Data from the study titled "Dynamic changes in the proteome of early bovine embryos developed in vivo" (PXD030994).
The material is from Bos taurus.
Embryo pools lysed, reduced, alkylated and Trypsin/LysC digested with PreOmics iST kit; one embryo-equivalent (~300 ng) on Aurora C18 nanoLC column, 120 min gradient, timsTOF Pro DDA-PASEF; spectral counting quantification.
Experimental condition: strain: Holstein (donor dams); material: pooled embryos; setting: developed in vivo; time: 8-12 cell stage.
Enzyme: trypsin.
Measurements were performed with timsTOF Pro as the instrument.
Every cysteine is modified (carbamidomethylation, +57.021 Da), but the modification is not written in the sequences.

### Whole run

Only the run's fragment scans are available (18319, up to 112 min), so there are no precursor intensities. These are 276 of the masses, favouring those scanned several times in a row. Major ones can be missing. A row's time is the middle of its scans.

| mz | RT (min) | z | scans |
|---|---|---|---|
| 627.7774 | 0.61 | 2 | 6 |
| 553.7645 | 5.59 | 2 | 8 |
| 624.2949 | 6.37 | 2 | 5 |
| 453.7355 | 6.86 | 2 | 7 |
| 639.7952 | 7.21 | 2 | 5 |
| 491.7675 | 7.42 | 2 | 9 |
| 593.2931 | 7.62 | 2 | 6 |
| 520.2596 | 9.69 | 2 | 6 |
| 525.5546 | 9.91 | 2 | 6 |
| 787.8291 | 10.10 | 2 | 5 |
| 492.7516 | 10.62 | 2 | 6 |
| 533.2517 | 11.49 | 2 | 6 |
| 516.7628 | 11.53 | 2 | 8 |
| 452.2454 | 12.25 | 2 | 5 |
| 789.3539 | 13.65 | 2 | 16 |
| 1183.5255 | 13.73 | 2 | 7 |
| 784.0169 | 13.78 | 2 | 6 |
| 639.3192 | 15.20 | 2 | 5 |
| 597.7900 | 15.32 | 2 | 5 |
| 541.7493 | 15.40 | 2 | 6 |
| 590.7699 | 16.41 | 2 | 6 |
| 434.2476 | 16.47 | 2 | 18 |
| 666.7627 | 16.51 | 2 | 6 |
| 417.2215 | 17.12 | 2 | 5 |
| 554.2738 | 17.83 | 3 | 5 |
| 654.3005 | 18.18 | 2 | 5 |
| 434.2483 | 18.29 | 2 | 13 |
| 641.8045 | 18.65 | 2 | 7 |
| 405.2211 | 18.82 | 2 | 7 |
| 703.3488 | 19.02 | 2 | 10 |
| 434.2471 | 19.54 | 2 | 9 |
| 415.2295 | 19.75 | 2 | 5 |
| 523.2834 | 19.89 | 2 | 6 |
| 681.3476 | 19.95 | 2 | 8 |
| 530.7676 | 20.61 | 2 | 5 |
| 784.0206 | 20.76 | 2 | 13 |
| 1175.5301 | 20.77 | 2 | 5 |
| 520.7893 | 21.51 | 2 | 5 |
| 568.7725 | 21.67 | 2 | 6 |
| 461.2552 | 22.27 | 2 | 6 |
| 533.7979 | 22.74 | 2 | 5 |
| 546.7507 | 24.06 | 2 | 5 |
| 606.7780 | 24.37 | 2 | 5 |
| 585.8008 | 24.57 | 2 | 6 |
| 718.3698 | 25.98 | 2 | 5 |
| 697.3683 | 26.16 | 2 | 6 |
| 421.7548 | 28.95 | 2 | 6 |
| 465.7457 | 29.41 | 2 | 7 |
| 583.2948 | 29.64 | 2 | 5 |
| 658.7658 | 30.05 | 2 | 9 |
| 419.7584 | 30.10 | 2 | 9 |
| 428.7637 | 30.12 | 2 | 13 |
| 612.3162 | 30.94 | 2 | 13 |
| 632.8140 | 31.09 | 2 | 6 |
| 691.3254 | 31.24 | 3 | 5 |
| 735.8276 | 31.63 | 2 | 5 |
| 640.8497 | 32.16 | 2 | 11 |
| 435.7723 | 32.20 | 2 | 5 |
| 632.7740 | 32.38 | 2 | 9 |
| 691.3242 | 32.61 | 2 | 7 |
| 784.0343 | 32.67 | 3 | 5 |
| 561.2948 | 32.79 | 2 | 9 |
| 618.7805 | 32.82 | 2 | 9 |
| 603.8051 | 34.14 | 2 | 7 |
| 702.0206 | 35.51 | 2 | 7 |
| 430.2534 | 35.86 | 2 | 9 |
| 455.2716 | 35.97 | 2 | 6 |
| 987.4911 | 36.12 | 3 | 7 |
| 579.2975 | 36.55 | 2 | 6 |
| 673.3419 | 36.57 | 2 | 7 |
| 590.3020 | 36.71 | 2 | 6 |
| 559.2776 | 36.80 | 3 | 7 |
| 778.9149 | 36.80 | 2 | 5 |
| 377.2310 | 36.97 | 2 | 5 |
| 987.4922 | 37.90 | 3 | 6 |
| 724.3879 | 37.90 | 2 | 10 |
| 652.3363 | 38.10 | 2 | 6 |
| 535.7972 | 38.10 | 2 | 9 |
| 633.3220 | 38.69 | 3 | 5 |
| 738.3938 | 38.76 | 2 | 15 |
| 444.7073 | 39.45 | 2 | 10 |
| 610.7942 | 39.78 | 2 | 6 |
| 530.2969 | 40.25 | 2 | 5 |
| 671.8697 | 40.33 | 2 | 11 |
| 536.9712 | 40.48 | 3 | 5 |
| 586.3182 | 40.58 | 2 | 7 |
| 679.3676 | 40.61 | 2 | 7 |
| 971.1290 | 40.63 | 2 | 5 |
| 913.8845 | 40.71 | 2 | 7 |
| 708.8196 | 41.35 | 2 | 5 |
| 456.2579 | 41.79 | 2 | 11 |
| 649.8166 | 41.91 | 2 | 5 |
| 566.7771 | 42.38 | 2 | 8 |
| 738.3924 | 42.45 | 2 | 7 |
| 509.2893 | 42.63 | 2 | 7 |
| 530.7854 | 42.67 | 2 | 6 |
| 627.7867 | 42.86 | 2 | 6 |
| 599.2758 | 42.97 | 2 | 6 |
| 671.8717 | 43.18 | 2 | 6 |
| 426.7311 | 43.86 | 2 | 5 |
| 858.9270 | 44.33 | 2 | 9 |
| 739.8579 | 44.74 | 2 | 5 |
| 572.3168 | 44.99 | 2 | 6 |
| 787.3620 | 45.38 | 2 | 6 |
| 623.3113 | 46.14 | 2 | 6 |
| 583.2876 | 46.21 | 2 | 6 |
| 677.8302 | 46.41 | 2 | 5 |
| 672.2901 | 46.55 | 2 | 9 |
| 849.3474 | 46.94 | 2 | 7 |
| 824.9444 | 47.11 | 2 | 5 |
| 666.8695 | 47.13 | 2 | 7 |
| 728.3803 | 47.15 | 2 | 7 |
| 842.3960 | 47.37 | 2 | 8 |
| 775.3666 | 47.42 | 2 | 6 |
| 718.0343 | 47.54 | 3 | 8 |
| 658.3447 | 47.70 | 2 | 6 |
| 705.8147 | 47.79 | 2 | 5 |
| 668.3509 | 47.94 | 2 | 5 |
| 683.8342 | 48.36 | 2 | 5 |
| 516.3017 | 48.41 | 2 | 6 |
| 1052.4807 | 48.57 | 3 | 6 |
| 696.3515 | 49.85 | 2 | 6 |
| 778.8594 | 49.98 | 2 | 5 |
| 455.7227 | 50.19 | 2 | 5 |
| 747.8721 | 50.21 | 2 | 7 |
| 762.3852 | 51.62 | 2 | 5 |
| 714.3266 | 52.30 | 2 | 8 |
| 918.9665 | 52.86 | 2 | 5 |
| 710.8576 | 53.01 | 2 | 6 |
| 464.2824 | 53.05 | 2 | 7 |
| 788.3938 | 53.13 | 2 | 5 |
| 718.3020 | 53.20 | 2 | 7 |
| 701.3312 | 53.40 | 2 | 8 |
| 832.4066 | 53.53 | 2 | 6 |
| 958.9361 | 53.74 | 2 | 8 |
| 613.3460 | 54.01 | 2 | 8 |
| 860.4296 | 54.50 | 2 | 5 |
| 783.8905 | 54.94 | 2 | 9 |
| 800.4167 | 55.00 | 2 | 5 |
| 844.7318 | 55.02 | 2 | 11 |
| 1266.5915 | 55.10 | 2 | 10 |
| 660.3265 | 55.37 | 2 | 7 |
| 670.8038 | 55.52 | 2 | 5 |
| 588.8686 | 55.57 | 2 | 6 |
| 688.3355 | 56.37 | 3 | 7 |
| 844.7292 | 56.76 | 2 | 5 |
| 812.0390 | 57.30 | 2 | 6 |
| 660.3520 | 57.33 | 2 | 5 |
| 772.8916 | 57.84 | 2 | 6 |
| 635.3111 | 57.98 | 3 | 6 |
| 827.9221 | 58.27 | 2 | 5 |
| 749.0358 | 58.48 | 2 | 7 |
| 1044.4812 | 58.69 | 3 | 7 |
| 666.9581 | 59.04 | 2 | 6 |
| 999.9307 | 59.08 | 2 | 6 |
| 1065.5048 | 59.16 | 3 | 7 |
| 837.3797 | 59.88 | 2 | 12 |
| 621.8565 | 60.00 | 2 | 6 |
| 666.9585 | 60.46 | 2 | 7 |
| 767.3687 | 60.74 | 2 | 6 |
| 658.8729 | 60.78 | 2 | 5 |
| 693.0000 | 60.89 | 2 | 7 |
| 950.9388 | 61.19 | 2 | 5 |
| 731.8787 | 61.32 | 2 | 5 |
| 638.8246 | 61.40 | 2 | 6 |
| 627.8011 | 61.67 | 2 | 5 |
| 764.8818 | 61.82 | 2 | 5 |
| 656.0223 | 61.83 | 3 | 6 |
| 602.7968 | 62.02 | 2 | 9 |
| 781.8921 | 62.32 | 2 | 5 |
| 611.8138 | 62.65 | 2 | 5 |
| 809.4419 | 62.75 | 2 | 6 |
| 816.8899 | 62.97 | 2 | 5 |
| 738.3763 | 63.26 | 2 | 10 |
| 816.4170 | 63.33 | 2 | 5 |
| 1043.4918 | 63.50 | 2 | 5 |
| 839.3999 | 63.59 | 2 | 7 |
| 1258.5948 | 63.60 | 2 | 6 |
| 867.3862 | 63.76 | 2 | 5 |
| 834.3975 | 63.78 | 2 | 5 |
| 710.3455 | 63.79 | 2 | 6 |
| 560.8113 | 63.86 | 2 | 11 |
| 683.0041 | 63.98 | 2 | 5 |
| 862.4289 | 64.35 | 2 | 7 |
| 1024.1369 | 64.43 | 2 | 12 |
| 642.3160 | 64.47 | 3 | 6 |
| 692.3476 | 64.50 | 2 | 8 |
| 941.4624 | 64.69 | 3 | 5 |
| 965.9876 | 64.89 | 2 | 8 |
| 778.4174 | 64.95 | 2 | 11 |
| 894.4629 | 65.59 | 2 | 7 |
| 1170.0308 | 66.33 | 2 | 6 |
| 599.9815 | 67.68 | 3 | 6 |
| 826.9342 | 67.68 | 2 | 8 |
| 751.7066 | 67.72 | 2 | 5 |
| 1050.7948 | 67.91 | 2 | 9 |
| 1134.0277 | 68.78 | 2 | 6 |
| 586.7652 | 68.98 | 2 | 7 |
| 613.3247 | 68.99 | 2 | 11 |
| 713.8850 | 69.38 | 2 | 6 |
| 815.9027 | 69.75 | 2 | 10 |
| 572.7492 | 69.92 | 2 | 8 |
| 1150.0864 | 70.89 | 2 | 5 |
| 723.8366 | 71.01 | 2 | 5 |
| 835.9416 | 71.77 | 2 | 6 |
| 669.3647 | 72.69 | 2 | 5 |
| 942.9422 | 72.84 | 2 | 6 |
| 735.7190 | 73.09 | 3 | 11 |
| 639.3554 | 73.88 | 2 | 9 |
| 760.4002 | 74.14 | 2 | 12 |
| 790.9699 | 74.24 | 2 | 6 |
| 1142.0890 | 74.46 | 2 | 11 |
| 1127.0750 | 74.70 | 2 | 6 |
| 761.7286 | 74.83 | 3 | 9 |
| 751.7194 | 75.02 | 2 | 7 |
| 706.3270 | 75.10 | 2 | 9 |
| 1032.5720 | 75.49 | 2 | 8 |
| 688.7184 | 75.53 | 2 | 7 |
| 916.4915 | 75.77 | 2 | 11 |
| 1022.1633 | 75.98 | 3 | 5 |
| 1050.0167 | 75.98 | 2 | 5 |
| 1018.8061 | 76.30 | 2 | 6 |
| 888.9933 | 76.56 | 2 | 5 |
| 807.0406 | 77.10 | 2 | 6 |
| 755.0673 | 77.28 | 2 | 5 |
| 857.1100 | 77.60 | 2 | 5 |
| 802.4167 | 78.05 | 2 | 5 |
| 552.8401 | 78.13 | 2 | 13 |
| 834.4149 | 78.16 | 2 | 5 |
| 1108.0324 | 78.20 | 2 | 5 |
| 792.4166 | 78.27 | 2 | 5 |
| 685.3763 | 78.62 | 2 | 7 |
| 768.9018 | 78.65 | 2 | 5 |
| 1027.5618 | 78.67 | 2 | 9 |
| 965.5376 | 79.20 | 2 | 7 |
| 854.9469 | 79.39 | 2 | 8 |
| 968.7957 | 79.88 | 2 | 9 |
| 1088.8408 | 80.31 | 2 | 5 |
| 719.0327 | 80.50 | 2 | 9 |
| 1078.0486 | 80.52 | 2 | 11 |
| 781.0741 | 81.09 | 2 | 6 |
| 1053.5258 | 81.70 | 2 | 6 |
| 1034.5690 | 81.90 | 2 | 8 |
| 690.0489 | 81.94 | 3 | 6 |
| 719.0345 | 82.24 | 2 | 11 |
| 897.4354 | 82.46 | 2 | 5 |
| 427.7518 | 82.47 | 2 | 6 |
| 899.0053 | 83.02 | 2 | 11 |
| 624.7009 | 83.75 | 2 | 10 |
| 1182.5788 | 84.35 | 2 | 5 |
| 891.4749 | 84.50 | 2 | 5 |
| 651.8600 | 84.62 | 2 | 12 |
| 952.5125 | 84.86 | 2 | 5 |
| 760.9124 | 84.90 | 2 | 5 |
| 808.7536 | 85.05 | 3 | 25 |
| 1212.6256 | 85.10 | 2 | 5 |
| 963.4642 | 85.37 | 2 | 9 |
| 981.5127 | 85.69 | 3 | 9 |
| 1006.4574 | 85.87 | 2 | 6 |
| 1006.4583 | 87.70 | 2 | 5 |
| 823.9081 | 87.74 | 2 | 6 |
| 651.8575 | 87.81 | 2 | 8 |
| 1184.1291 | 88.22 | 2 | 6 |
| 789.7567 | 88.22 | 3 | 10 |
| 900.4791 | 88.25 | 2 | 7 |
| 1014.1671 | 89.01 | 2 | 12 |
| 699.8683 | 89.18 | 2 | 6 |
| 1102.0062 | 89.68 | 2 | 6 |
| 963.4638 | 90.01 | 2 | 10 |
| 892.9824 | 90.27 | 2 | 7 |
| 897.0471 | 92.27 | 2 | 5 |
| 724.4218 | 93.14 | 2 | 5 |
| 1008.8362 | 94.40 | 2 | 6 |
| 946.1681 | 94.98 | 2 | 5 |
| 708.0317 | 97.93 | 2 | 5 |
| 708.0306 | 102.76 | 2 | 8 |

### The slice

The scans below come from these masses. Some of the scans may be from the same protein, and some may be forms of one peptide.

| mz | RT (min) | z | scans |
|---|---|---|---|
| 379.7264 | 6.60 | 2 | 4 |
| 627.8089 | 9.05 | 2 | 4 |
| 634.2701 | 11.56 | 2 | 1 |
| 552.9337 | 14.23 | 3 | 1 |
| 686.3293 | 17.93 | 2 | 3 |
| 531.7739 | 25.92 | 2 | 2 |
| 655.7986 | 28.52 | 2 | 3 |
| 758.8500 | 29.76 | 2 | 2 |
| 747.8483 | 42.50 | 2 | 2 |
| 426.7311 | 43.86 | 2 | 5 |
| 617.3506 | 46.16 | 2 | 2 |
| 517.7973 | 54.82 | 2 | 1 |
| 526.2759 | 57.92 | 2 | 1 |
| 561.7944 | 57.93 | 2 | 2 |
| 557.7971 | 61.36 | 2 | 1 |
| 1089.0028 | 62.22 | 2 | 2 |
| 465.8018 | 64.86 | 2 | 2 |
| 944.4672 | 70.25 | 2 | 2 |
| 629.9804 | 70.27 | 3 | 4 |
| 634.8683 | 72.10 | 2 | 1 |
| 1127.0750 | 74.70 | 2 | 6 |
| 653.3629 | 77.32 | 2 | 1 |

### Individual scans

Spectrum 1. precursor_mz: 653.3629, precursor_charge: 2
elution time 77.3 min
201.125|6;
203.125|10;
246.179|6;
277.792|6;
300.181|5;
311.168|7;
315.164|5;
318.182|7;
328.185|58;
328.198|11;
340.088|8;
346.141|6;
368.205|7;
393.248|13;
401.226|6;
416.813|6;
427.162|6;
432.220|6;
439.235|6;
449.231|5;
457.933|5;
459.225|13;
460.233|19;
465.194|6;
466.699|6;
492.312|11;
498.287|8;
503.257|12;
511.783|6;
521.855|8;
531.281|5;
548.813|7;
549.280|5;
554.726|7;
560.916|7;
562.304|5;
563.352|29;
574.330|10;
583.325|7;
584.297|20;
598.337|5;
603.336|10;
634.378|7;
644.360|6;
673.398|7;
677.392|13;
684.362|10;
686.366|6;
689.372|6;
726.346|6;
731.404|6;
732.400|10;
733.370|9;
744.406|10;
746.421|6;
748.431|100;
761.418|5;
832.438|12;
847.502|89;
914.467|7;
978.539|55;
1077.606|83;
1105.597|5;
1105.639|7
Identified fragments:
ion	m/z
y2 +VK	246.179
y3 +F	393.248
y4 +V	492.312
y5 +A	563.352
y6 +N	677.392
y7 +A	748.431
y8 +V	847.502
y9 +M	978.539
y10 +V	1077.606
b3 +DIV	328.185
b4 +M	459.225
y7-NH3	731.404
b7-NH3	726.346
a2	201.125
precursor-H2O 2+	644.360
AVF internal	318.182
NAVF internal	432.220
Peptide call: DIVMVANAVFVK
Probability: 99%
Other contenders: n/a
From: Glia-derived nexin (SERPINE2, A0AAA9S3N0)

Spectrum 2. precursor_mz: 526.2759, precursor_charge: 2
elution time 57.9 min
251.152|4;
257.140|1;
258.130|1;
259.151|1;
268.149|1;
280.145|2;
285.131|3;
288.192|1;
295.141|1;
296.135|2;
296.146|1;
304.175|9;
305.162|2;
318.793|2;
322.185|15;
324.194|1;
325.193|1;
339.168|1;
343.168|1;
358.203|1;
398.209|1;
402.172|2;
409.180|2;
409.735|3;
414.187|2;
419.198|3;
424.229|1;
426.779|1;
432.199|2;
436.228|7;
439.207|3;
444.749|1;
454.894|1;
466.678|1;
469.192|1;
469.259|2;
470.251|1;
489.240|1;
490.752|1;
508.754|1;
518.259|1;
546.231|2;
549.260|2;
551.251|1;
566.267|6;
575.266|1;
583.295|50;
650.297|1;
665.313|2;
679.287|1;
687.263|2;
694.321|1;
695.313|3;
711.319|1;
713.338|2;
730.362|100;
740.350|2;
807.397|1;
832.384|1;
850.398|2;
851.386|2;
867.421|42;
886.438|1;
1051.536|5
Identified fragments:
ion	m/z
y3 +NFR	436.228
y4 +F	583.295
y6 +HF	867.421
y7 2+ +L	490.752
b3 +ALH	322.185
b6 +FFN	730.362
y2-NH3	305.162
y3-NH3	419.198
y4-NH3	566.267
y6-NH3	850.398
b3-H2O	304.175
b6-NH3	713.338
precursor	1051.536
HF-CO internal	257.140
HF internal	285.131
FF internal	295.141
HFF internal	432.199
Peptide call: ALHFFNFR
Probability: 99%
Other contenders: n/a
From: Retinoic acid receptor responder (Tazarotene induced) 1 (RARRES1, Q0P5D6)

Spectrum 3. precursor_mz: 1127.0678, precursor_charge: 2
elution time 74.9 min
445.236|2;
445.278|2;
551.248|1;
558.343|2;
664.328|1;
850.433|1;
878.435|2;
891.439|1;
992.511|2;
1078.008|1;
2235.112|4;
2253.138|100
Identified fragments: none made
Peptide call: unknown

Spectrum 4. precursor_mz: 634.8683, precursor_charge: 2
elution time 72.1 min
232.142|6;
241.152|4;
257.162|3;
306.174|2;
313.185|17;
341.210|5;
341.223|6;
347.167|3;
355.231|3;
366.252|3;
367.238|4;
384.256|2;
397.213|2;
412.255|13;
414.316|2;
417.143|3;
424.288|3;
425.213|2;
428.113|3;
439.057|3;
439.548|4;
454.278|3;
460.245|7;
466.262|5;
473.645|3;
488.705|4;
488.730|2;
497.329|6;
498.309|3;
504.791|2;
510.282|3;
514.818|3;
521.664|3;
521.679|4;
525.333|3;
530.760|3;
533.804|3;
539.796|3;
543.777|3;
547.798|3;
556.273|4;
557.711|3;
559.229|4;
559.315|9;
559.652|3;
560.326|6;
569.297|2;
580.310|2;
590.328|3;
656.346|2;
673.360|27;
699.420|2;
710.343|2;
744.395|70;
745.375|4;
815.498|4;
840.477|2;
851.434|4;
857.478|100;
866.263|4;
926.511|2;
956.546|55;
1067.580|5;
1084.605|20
Identified fragments:
ion	m/z
y2 +GR	232.142
y3 +D	347.167
y4 +L	460.245
y5 +V	559.315
y6 +N	673.360
y7 +A	744.395
y8 +L	857.478
y9 +V	956.546
y10 +Q	1084.605
b3 +ALQ	313.185
b4 +V	412.255
b5 +L	525.333
y10-NH3	1067.580
y10-H2O 2+	533.804
a4	384.256
Peptide call: ALQVLANVLDGR
Probability: 99%
Other contenders: n/a
From: Retinoic acid receptor responder (Tazarotene induced) 1 (RARRES1, Q0P5D6)

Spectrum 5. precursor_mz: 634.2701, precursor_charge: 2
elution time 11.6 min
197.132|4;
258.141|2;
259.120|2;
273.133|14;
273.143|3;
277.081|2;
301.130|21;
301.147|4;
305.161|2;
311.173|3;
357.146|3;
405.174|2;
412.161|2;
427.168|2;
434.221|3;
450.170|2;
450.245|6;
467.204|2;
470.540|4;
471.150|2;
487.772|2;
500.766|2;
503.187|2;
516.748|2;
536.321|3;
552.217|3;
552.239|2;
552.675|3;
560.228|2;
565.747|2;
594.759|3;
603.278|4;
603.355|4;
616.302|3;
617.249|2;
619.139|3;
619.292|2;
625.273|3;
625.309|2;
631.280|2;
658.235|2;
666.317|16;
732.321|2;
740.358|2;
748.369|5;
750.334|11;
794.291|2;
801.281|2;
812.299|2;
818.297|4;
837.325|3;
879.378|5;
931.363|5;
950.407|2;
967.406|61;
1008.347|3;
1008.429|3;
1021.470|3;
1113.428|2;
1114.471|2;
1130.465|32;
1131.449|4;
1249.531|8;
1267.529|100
Identified fragments:
ion	m/z
y3 +QFR	450.245
y5 +SE	666.317
y8 +GED	967.406
y9 +Y	1130.465
y9 2+	565.747
b2 +HY	301.130
b7	818.297
y2-NH3	305.161
y9-NH3	1113.428
a2	273.133
precursor-H2O 2+	625.273
precursor	1267.529
EQF internal	405.174
Peptide call: HYGEDSEQFR
Probability: 90%
Other contenders: n/a
From: Renin receptor (ATP6AP2, P81134)

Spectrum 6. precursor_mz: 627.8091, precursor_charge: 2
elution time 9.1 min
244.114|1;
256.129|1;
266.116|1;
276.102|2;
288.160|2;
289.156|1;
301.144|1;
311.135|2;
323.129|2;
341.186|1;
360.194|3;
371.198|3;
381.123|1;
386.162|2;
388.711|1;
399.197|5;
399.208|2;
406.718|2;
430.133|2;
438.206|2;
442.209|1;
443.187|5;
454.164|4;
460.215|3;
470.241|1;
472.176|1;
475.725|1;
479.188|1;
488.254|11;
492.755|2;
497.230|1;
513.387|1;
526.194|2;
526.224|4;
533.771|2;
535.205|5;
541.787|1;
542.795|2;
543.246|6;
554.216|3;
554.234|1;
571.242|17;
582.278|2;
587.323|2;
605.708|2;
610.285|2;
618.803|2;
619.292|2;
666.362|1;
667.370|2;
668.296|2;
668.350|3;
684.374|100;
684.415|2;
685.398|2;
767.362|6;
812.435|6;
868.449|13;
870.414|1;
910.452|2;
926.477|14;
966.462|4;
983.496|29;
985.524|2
Identified fragments:
ion	m/z
y2 +NR	289.156
y3 +A	360.194
y4 +Q	488.254
y5 +V	587.323
y6 +P	684.374
y7 +Q	812.435
y7 2+	406.718
y9 +GG	926.477
y10 +G	983.496
y11 2+ +V	541.787
b5	386.162
b6 +G	443.187
b7 +Q	571.242
b8 +P	668.296
b9 +V	767.362
b11 +QA	966.462
y4-H2O	470.241
b4-H2O	311.135
b7-NH3	554.216
a7	543.246
precursor-H2O 2+	618.803
precursor-NH3 2+	619.292
Peptide call: GDVGGGQPVQANR
Probability: 99%
Other contenders: n/a
From: 1-aminocyclopropane-1-carboxylate synthase homolog (inactive) like (ACCSL, A0AAA9T1J8)

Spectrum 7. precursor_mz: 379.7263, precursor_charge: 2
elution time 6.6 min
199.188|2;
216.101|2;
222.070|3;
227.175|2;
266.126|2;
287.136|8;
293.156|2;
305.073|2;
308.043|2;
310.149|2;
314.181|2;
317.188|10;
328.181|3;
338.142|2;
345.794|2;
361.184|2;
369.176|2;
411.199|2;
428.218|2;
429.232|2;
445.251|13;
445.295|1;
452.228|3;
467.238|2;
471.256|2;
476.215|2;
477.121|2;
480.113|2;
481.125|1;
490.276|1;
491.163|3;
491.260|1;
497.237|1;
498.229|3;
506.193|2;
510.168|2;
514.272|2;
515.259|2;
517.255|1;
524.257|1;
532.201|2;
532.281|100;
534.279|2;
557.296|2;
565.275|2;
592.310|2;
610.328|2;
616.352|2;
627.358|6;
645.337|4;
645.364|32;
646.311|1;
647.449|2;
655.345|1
Identified fragments:
ion	m/z
y3 +AAR	317.188
y4 +Q	445.251
y5 +S	532.281
y6 +L	645.364
b2 +LL	227.175
y4-NH3	428.218
y5-H2O	514.272
y5-NH3	515.259
y6-H2O	627.358
y6-H2O 2+	314.181
SQA internal	287.136
Peptide call: LLSQAAR
Probability: 95%
Other contenders: n/a
From: Retinoic acid receptor responder (Tazarotene induced) 1 (RARRES1, Q0P5D6)

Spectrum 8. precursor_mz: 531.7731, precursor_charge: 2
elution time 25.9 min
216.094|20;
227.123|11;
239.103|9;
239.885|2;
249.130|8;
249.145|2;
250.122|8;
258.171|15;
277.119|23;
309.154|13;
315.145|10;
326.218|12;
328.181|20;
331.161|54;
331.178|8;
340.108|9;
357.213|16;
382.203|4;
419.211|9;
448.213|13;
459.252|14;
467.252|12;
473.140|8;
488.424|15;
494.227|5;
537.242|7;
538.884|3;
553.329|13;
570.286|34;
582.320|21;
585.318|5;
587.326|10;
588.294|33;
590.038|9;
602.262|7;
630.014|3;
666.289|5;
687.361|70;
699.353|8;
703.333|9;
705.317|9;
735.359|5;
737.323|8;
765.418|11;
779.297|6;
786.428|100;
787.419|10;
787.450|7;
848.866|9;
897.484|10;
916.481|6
Identified fragments:
ion	m/z
y3 +PQS	331.161
y4 +K	459.252
y5 +E	588.294
y6 +V	687.361
y7 +V	786.428
b2 +FE	277.119
y2-H2O	216.094
y5-H2O	570.286
EVV internal	328.181
VEK internal	357.213
Peptide call: FEVVEKPQS
Probability: 99%
Other contenders: n/a
From: ATP synthase peripheral stalk subunit F6, mitochondrial (ATP5PF, P02721)

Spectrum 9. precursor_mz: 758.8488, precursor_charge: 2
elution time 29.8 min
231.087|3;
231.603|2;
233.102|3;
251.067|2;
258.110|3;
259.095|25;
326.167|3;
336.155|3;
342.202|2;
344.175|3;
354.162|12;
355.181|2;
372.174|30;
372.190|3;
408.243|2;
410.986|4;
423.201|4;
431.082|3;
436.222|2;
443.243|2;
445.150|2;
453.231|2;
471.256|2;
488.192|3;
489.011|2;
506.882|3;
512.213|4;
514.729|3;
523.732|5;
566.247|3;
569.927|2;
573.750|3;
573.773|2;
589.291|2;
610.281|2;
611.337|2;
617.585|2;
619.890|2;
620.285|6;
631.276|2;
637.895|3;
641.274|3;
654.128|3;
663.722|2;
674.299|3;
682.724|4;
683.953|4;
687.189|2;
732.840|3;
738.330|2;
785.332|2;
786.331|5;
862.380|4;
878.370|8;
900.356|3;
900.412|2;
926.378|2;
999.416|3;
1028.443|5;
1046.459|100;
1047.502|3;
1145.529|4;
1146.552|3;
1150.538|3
Identified fragments:
ion	m/z
y5	620.285
y7 +EE	878.370
y9 +PA	1046.459
y9 2+	523.732
y10 +V	1145.529
b3 +EEL	372.174
y3-H2O	372.190
y9-H2O	1028.443
y9-H2O 2+	514.729
b3-H2O	354.162
b4-H2O	453.231
ELV internal	342.202
Peptide call: EELVPAEETEQDK
Probability: 90%
Other contenders: n/a
From: Inositol 1,4,5-trisphosphate-gated calcium channel ITPR1 (ITPR1, Q9TU34)

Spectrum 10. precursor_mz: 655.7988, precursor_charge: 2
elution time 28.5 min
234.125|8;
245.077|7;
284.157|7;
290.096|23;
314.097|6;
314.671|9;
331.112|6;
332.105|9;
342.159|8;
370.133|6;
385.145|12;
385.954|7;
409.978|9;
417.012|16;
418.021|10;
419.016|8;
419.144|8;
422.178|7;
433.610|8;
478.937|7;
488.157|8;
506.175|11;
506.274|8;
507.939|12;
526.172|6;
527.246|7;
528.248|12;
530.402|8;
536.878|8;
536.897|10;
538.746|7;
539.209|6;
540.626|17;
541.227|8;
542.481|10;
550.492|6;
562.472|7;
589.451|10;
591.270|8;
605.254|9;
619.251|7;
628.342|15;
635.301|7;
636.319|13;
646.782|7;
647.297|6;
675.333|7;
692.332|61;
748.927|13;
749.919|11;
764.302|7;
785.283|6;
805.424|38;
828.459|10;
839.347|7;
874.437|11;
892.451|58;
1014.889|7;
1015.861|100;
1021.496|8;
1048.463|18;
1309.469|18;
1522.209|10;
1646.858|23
Identified fragments:
ion	m/z
y4	506.274
y6 +GE	692.332
y7 +L	805.424
y8 +S	892.451
y9 +E	1021.496
b3 +SSD	290.096
b4 +E	419.144
b5 +S	506.175
b6 +L	619.251
y6-CH4SO	628.342
y8-CH4SO	828.459
y8-H2O	874.437
b5-H2O	488.157
precursor-H2O 2+	646.782
precursor-NH3 2+	647.297
Peptide call: SSDESLGEM(ox)ALR
Probability: 90%
Other contenders: n/a
From: Cyclin-G1 (CCNI2, E1BC90)

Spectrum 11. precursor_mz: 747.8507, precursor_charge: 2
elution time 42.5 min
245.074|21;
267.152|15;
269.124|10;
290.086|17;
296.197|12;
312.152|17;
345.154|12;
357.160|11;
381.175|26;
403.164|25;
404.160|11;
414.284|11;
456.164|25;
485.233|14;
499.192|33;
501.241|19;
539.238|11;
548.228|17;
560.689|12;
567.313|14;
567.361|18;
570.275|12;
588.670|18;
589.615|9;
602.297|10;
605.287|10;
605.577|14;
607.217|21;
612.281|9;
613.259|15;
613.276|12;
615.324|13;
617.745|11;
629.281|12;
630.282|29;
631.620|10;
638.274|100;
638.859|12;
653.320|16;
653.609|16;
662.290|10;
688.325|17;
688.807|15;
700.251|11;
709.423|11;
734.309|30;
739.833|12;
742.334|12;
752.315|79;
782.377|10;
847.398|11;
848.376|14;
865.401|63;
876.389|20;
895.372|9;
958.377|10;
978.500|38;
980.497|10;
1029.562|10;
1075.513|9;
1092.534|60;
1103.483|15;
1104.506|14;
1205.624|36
Identified fragments:
ion	m/z
y5	638.274
y6 +N	752.315
y7 +L	865.401
y8 +L	978.500
y9 +N	1092.534
y10 +L	1205.624
b2 +EC	290.086
b3 +L	403.164
b5 +NL	630.282
y6-CH4SO	688.325
y6-H2O	734.309
y7-H2O	847.398
y7-NH3	848.376
y9-NH3	1075.513
b4-H2O	499.192
b5-H2O	612.281
b5-NH3	613.259
a5	602.297
Peptide call: ECLNLLNDM(ox)TQK
Probability: 99%
Other contenders: n/a
From: Nucleoporin NDC1 (NDC1, A0A3Q1M337)

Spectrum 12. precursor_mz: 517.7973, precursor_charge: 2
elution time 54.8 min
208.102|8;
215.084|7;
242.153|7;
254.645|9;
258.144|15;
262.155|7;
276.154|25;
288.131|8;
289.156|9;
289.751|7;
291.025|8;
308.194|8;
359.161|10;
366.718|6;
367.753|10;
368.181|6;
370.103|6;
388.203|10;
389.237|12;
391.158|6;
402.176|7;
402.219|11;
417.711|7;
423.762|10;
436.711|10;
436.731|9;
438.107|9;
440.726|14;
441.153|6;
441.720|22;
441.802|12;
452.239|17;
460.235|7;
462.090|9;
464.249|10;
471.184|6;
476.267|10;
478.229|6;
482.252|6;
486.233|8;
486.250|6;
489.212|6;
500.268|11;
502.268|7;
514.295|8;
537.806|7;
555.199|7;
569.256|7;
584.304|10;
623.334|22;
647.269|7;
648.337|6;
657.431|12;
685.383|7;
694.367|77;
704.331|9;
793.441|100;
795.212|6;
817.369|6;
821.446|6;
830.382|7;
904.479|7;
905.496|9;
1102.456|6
Identified fragments:
ion	m/z
y2 +EK	276.154
y3 +L	389.237
y4 +S	476.267
y5 +F	623.334
y6 +A	694.367
y7 +V	793.441
b2 +LQ	242.153
y2-H2O	258.144
y8-NH3	904.479
y8-H2O 2+	452.239
Peptide call: LQVAFSLEK
Probability: 99%
Other contenders: n/a
From: COMM domain containing 10 (COMMD10, A4FUB5)

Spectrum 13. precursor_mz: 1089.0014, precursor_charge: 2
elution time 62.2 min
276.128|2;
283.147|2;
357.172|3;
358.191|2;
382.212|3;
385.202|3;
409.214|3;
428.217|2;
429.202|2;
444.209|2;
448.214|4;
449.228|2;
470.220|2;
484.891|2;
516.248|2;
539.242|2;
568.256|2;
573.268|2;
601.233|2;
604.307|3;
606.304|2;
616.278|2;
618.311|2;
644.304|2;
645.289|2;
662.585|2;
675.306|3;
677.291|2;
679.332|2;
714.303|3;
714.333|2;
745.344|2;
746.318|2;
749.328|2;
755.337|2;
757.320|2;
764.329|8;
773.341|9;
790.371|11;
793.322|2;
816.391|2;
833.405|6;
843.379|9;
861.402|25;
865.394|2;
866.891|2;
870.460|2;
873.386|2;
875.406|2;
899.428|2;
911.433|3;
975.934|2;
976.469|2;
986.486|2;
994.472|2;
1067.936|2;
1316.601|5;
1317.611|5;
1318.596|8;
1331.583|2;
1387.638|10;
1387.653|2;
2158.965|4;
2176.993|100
Identified fragments:
ion	m/z
y3 +DWK	448.214
y5 +GV	604.307
y6 +C	764.329
y12	1316.601
y13 +A	1387.638
y16 2+ +SFQ	875.406
b3 +LNE	357.172
b4 +A	428.217
b7 +SFQ	790.371
b8 +A	861.402
y6-H2O	746.318
y16-NH3 2+	866.891
b6-H2O	644.304
b6-NH3	645.289
b7-NH3	773.341
precursor	2176.993
y12 M+1	1317.611
Peptide call: LNEASFQAPQGGNVCGVDWK
Probability: 90%
Other contenders: n/a
From: Synaptophysin like 1 (SYPL1, A0A3S5ZPC1)

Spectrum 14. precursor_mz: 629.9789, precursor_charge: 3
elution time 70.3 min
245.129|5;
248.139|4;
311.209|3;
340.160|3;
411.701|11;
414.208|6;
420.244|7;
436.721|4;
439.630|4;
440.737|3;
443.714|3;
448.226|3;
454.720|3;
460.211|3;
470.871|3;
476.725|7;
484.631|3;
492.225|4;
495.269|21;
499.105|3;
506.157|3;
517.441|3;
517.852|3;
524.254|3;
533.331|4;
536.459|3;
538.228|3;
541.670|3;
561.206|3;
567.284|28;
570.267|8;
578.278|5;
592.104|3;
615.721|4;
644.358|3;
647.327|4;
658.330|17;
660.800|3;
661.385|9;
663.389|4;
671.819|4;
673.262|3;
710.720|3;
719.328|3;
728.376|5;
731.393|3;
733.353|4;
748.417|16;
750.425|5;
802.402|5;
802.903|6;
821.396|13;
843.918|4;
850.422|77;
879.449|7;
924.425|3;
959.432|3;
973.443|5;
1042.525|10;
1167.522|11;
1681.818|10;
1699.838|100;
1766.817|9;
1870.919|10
Identified fragments:
ion	m/z
y4	420.244
y5 +I	533.331
y6 +Q	661.385
y7 +S	748.417
y8 +M	879.449
y9 +Y	1042.525
y11 2+ +HY	671.819
y12 2+ +L	728.376
y14 +PF	1699.838
y14 2+	850.422
y14 3+	567.284
y6-NH3	644.358
y7-NH3	731.393
y14-H2O	1681.818
PF internal	245.129
PFLH internal	495.269
PFLHY internal	658.330
PFLHYY internal	821.396
Peptide call: STPFLHYYMSQISSVK
Probability: 99%
Other contenders: n/a
From: Retinoic acid receptor responder (Tazarotene induced) 1 (RARRES1, Q0P5D6)

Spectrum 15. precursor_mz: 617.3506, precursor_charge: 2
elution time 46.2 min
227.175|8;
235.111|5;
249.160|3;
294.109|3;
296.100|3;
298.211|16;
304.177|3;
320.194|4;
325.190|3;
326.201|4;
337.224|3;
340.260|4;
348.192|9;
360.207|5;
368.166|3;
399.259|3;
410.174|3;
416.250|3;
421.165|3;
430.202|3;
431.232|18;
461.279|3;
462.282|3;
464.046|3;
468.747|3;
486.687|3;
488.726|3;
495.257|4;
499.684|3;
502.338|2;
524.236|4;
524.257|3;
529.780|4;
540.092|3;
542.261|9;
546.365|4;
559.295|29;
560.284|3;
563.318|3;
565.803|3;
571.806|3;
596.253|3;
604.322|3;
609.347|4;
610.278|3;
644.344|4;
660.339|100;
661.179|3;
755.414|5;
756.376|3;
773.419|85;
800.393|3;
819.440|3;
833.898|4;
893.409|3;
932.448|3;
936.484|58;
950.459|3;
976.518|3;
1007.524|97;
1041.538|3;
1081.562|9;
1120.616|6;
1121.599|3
Identified fragments:
ion	m/z
y4	431.232
y5 +Q	559.295
y6 +T	660.339
y7 +L	773.419
y8 +Y	936.484
y8 2+	468.747
y9 +A	1007.524
y10 +L	1120.616
b2 +LL	227.175
b3 +A	298.211
b4 +Y	461.279
y5-NH3	542.261
y7-H2O	755.414
y9-H2O 2+	495.257
LAY internal	348.192
Peptide call: LLAYLTQAQGR
Probability: 99%
Other contenders: n/a
From: Cyclin-G1 (CCNI2, E1BC90)

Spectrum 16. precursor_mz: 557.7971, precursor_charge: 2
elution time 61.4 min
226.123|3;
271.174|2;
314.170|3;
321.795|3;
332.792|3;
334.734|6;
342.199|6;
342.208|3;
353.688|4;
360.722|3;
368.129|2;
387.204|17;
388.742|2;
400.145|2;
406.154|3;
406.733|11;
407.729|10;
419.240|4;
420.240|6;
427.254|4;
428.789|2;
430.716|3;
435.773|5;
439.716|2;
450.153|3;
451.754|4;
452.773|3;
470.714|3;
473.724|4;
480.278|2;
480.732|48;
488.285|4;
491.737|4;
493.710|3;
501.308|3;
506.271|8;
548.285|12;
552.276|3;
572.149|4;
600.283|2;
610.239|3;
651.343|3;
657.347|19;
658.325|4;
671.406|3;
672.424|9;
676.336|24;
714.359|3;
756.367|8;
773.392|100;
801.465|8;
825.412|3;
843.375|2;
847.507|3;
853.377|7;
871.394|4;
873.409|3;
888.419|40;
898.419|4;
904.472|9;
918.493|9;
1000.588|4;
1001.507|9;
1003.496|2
Identified fragments:
ion	m/z
y3 +MLR	419.240
y4 +E	548.285
y5 +Q	676.336
y6 +P	773.392
y6 2+	387.204
y7 +D	888.419
y8 +L	1001.507
b3 +LLD	342.199
y2-NH3	271.174
y5-H2O	658.325
y6-NH3	756.367
y7-NH3	871.394
Peptide call: LLDPQEMLR
Probability: 99%
Other contenders: n/a
From: NADPH:adrenodoxin oxidoreductase, mitochondrial (FDXR, P08165)

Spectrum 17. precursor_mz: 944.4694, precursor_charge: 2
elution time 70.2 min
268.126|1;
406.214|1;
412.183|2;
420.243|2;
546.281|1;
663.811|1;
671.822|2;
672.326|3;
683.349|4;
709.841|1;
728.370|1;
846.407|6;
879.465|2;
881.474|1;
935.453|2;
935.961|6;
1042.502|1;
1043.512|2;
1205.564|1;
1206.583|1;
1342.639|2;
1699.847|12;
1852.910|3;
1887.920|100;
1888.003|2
Same neutral mass as scan 14, at another charge and at about the same time. Shared peaks include that scan's y4, y8, y11 2+, y12 2+ and y14.
Identified fragments:
ion	m/z
y4	420.243
y8	879.465
y10 +YY	1205.564
y11 +H	1342.639
y11 2+	671.822
y12 2+ +L	728.370
y14 +PF	1699.847
b6	683.349
b7 +Y	846.407
b3-H2O	268.126
precursor-H2O 2+	935.453
precursor-NH3 2+	935.961
precursor	1887.920
Peptide call: STPFLHYYMSQISSVK
Probability: 90%
Other contenders: n/a
From: Retinoic acid receptor responder (Tazarotene induced) 1 (RARRES1, Q0P5D6)

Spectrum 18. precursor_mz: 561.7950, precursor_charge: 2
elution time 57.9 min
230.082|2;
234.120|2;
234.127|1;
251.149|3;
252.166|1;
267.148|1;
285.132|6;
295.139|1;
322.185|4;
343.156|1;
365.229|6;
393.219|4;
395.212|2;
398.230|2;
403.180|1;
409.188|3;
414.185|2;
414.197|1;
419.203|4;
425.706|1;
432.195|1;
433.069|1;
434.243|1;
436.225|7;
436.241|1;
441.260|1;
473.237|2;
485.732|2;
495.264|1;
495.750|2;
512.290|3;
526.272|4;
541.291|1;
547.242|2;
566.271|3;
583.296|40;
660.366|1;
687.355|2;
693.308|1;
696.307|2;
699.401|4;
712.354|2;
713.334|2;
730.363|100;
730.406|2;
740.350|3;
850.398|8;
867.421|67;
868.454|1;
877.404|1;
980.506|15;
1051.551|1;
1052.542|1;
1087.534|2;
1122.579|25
Relative to scan 2, this peptide measures about 71.04 Da heavier. Shared peaks include that scan's y3, y4 and y6. Moved by the same mass, divided by the ion's charge: that scan's b3 to 393.219 (b4 here), y7 2+ to 526.272 (y8 2+ here).
Identified fragments:
ion	m/z
y2 +FR	322.185
y3 +N	436.225
y4 +F	583.296
y5 +F	730.363
y6 +H	867.421
y7 +L	980.506
y8 +A	1051.551
y8 2+	526.272
b4	393.219
b6 +FF	687.355
y3-NH3	419.203
y4-NH3	566.271
y5-NH3	713.334
y6-NH3	850.398
y6-NH3 2+	425.706
a4	365.229
precursor	1122.579
LH internal	251.149
FF-CO internal	267.148
HF internal	285.132
FF internal	295.139
Peptide call: AALHFFNFR
Probability: 99%
Other contenders: n/a
From: Retinoic acid receptor responder (Tazarotene induced) 1 (RARRES1, Q0P5D6)

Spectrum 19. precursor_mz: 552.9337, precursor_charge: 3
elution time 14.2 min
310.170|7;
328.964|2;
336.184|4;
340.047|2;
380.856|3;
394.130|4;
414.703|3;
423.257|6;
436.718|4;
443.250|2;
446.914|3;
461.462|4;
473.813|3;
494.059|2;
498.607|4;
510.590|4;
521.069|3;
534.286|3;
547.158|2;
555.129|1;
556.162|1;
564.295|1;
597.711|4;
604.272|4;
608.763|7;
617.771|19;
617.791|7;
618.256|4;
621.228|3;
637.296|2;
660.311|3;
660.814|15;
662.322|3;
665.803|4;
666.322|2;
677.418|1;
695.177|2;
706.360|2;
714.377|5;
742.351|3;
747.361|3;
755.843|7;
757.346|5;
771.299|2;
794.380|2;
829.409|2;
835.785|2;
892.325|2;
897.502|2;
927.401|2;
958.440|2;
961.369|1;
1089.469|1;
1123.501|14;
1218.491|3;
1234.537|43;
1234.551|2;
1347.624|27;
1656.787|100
Identified fragments:
ion	m/z
y2 +YK	310.170
y3 +L	423.257
y5 +YQ	714.377
y6 +D	829.409
y7 +E	958.440
b6 2+	414.703
b9 +DYQ	1234.551
b9 2+	617.771
b10 +L	1347.624
b11 2+ +Y	755.843
y4-NH3	534.286
b8-NH3	1089.469
b9-H2O 2+	608.763
b10-NH3 2+	665.803
precursor	1656.787
Peptide call: ERRQEEDYQLYK
Probability: 99%
Other contenders: n/a
From: Retinoic acid receptor responder (Tazarotene induced) 1 (RARRES1, Q0P5D6)

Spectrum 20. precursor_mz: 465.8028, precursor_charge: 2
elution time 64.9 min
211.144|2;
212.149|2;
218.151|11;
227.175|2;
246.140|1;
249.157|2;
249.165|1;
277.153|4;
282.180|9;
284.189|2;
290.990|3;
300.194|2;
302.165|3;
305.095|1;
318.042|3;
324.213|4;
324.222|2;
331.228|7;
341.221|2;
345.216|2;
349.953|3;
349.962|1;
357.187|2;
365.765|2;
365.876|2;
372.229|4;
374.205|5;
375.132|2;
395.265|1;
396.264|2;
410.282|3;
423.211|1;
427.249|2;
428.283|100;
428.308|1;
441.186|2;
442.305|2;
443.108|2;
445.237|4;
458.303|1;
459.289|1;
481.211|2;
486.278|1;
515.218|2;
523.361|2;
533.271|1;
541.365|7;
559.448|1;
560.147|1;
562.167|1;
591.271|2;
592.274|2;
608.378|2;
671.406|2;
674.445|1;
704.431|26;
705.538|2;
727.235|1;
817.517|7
Identified fragments:
ion	m/z
y2 +AK	218.151
y3 +L	331.228
y4 +P	428.283
y5 +L	541.365
y6 +Y	704.431
y7 +L	817.517
b2 +LL	227.175
b3-H2O	372.229
LP internal	211.144
LY-CO internal	249.157
LY internal	277.153
PLA internal	282.180
YLP internal	374.205
LPLA internal	395.265
Peptide call: LLYLPLAK
Probability: 99%
Other contenders: n/a
From: Short-chain dehydrogenase/reductase family 9C member 7 (SDR9C7, A4IFM3)

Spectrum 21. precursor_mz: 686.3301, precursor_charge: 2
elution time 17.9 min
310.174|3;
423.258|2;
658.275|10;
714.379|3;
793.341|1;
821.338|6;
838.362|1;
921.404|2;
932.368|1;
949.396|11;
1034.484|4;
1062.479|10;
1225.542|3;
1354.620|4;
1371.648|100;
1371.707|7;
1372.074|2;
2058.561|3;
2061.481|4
Against scan 19, the neutral mass is about 285.13 Da lighter. The peaks in common include scan 19's y2, y3 and y5. Moved by the same mass: that scan's b9 to 949.396 (b7 here), b10 to 1062.479 (b8 here).
Identified fragments:
ion	m/z
y2 +YK	310.174
y3 +L	423.258
y5 +YQ	714.379
b5	658.275
b6 +Y	821.338
b7 +Q	949.396
b8 +L	1062.479
b9 +Y	1225.542
b7-NH3	932.368
a6	793.341
a7	921.404
a8	1034.484
precursor	1371.648
Peptide call: RQEEDYQLYK
Probability: 99%
Other contenders: n/a
From: Retinoic acid receptor responder (Tazarotene induced) 1 (RARRES1, Q0P5D6)

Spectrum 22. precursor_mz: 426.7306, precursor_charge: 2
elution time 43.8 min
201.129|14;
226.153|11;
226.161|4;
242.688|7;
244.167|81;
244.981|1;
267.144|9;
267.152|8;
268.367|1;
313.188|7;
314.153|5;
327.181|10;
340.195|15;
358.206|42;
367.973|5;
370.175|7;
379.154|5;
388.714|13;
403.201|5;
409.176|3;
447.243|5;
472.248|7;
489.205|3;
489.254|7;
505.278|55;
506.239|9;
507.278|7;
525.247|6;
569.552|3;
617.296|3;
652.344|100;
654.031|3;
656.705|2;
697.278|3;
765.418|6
Identified fragments:
ion	m/z
y2 +PK	244.167
y6	652.344
y7 +L	765.418
b5	472.248
y2-H2O	226.153
Peptide call: SLSPSHPK
Probability: 95%
Other contenders: n/a
From: Microtubule associated protein 7 (MAP7, A0AAF6DLK6)

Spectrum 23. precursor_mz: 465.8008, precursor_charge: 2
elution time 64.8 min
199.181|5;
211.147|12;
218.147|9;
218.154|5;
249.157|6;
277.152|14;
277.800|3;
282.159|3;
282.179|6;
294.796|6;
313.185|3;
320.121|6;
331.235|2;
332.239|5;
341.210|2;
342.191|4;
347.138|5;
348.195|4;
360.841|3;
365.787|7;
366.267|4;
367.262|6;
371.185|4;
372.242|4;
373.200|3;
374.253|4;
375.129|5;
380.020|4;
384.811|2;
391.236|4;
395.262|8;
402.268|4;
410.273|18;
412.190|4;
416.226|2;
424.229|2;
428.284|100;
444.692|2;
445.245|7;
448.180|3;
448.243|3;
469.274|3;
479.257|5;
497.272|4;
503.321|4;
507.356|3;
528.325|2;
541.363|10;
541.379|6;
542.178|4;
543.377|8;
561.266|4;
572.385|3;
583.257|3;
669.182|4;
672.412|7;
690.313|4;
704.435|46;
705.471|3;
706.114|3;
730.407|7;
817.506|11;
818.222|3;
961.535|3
Same precursor as scan 20 and at about the same time. Recurring here: that scan's y2, y3, y4, y5, y6 and y7.
Identified fragments:
ion	m/z
y2 +AK	218.147
y3 +L	331.235
y4 +P	428.284
y5 +L	541.363
y6 +Y	704.435
y7 +L	817.506
b4	503.321
y4-H2O	410.273
a2	199.181
LY-CO internal	249.157
LY internal	277.152
PLA internal	282.179
LPLA internal	395.262
Peptide call: LLYLPLAK
Probability: 99%
Other contenders: n/a
From: Short-chain dehydrogenase/reductase family 9C member 7 (SDR9C7, A4IFM3)

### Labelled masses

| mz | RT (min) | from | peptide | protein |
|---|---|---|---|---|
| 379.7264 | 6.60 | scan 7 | LLSQAAR | RARRES1 |
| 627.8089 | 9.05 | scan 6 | GDVGGGQPVQANR | ACCSL |
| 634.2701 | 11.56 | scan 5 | HYGEDSEQFR | ATP6AP2 |
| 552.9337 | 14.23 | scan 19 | ERRQEEDYQLYK | RARRES1 |
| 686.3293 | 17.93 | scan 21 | RQEEDYQLYK | RARRES1 |
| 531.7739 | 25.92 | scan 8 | FEVVEKPQS | ATP5PF |
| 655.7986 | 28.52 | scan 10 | SSDESLGEM(ox)ALR | CCNI2 |
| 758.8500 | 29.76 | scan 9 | EELVPAEETEQDK | ITPR1 |
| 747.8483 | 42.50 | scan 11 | ECLNLLNDM(ox)TQK | NDC1 |
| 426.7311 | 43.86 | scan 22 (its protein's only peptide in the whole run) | SLSPSHPK | MAP7 (rests on one peptide) |
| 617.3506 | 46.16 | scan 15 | LLAYLTQAQGR | CCNI2 |
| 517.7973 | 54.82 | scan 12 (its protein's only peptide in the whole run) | LQVAFSLEK | COMMD10 (rests on one peptide) |
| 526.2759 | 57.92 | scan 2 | ALHFFNFR | RARRES1 |
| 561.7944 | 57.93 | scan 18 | AALHFFNFR | RARRES1 |
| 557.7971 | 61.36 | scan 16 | LLDPQEMLR | FDXR |
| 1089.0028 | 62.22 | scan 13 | LNEASFQAPQGGNVCGVDWK | SYPL1 |
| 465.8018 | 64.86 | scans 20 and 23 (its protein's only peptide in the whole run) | LLYLPLAK | SDR9C7 (rests on one peptide) |
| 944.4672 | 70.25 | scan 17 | STPFLHYYMSQISSVK | RARRES1 |
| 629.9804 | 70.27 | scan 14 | STPFLHYYMSQISSVK | RARRES1 |
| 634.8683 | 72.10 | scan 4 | ALQVLANVLDGR | RARRES1 |
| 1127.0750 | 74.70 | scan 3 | unknown | - |
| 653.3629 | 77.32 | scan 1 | DIVMVANAVFVK | SERPINE2 |

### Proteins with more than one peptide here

- Scans 2, 4, 7, 14, 17, 18, 19 and 21: 7 peptides of Retinoic acid receptor responder (Tazarotene induced) 1 (RARRES1, Q0P5D6). These scans cover residues 57-72, 78-89, 147-158 and 202-217 of its 289 residues.
- Scans 10 and 15: 2 peptides of Cyclin-G1 (CCNI2, E1BC90). These scans cover residues 25-36 and 127-137 of its 361 residues.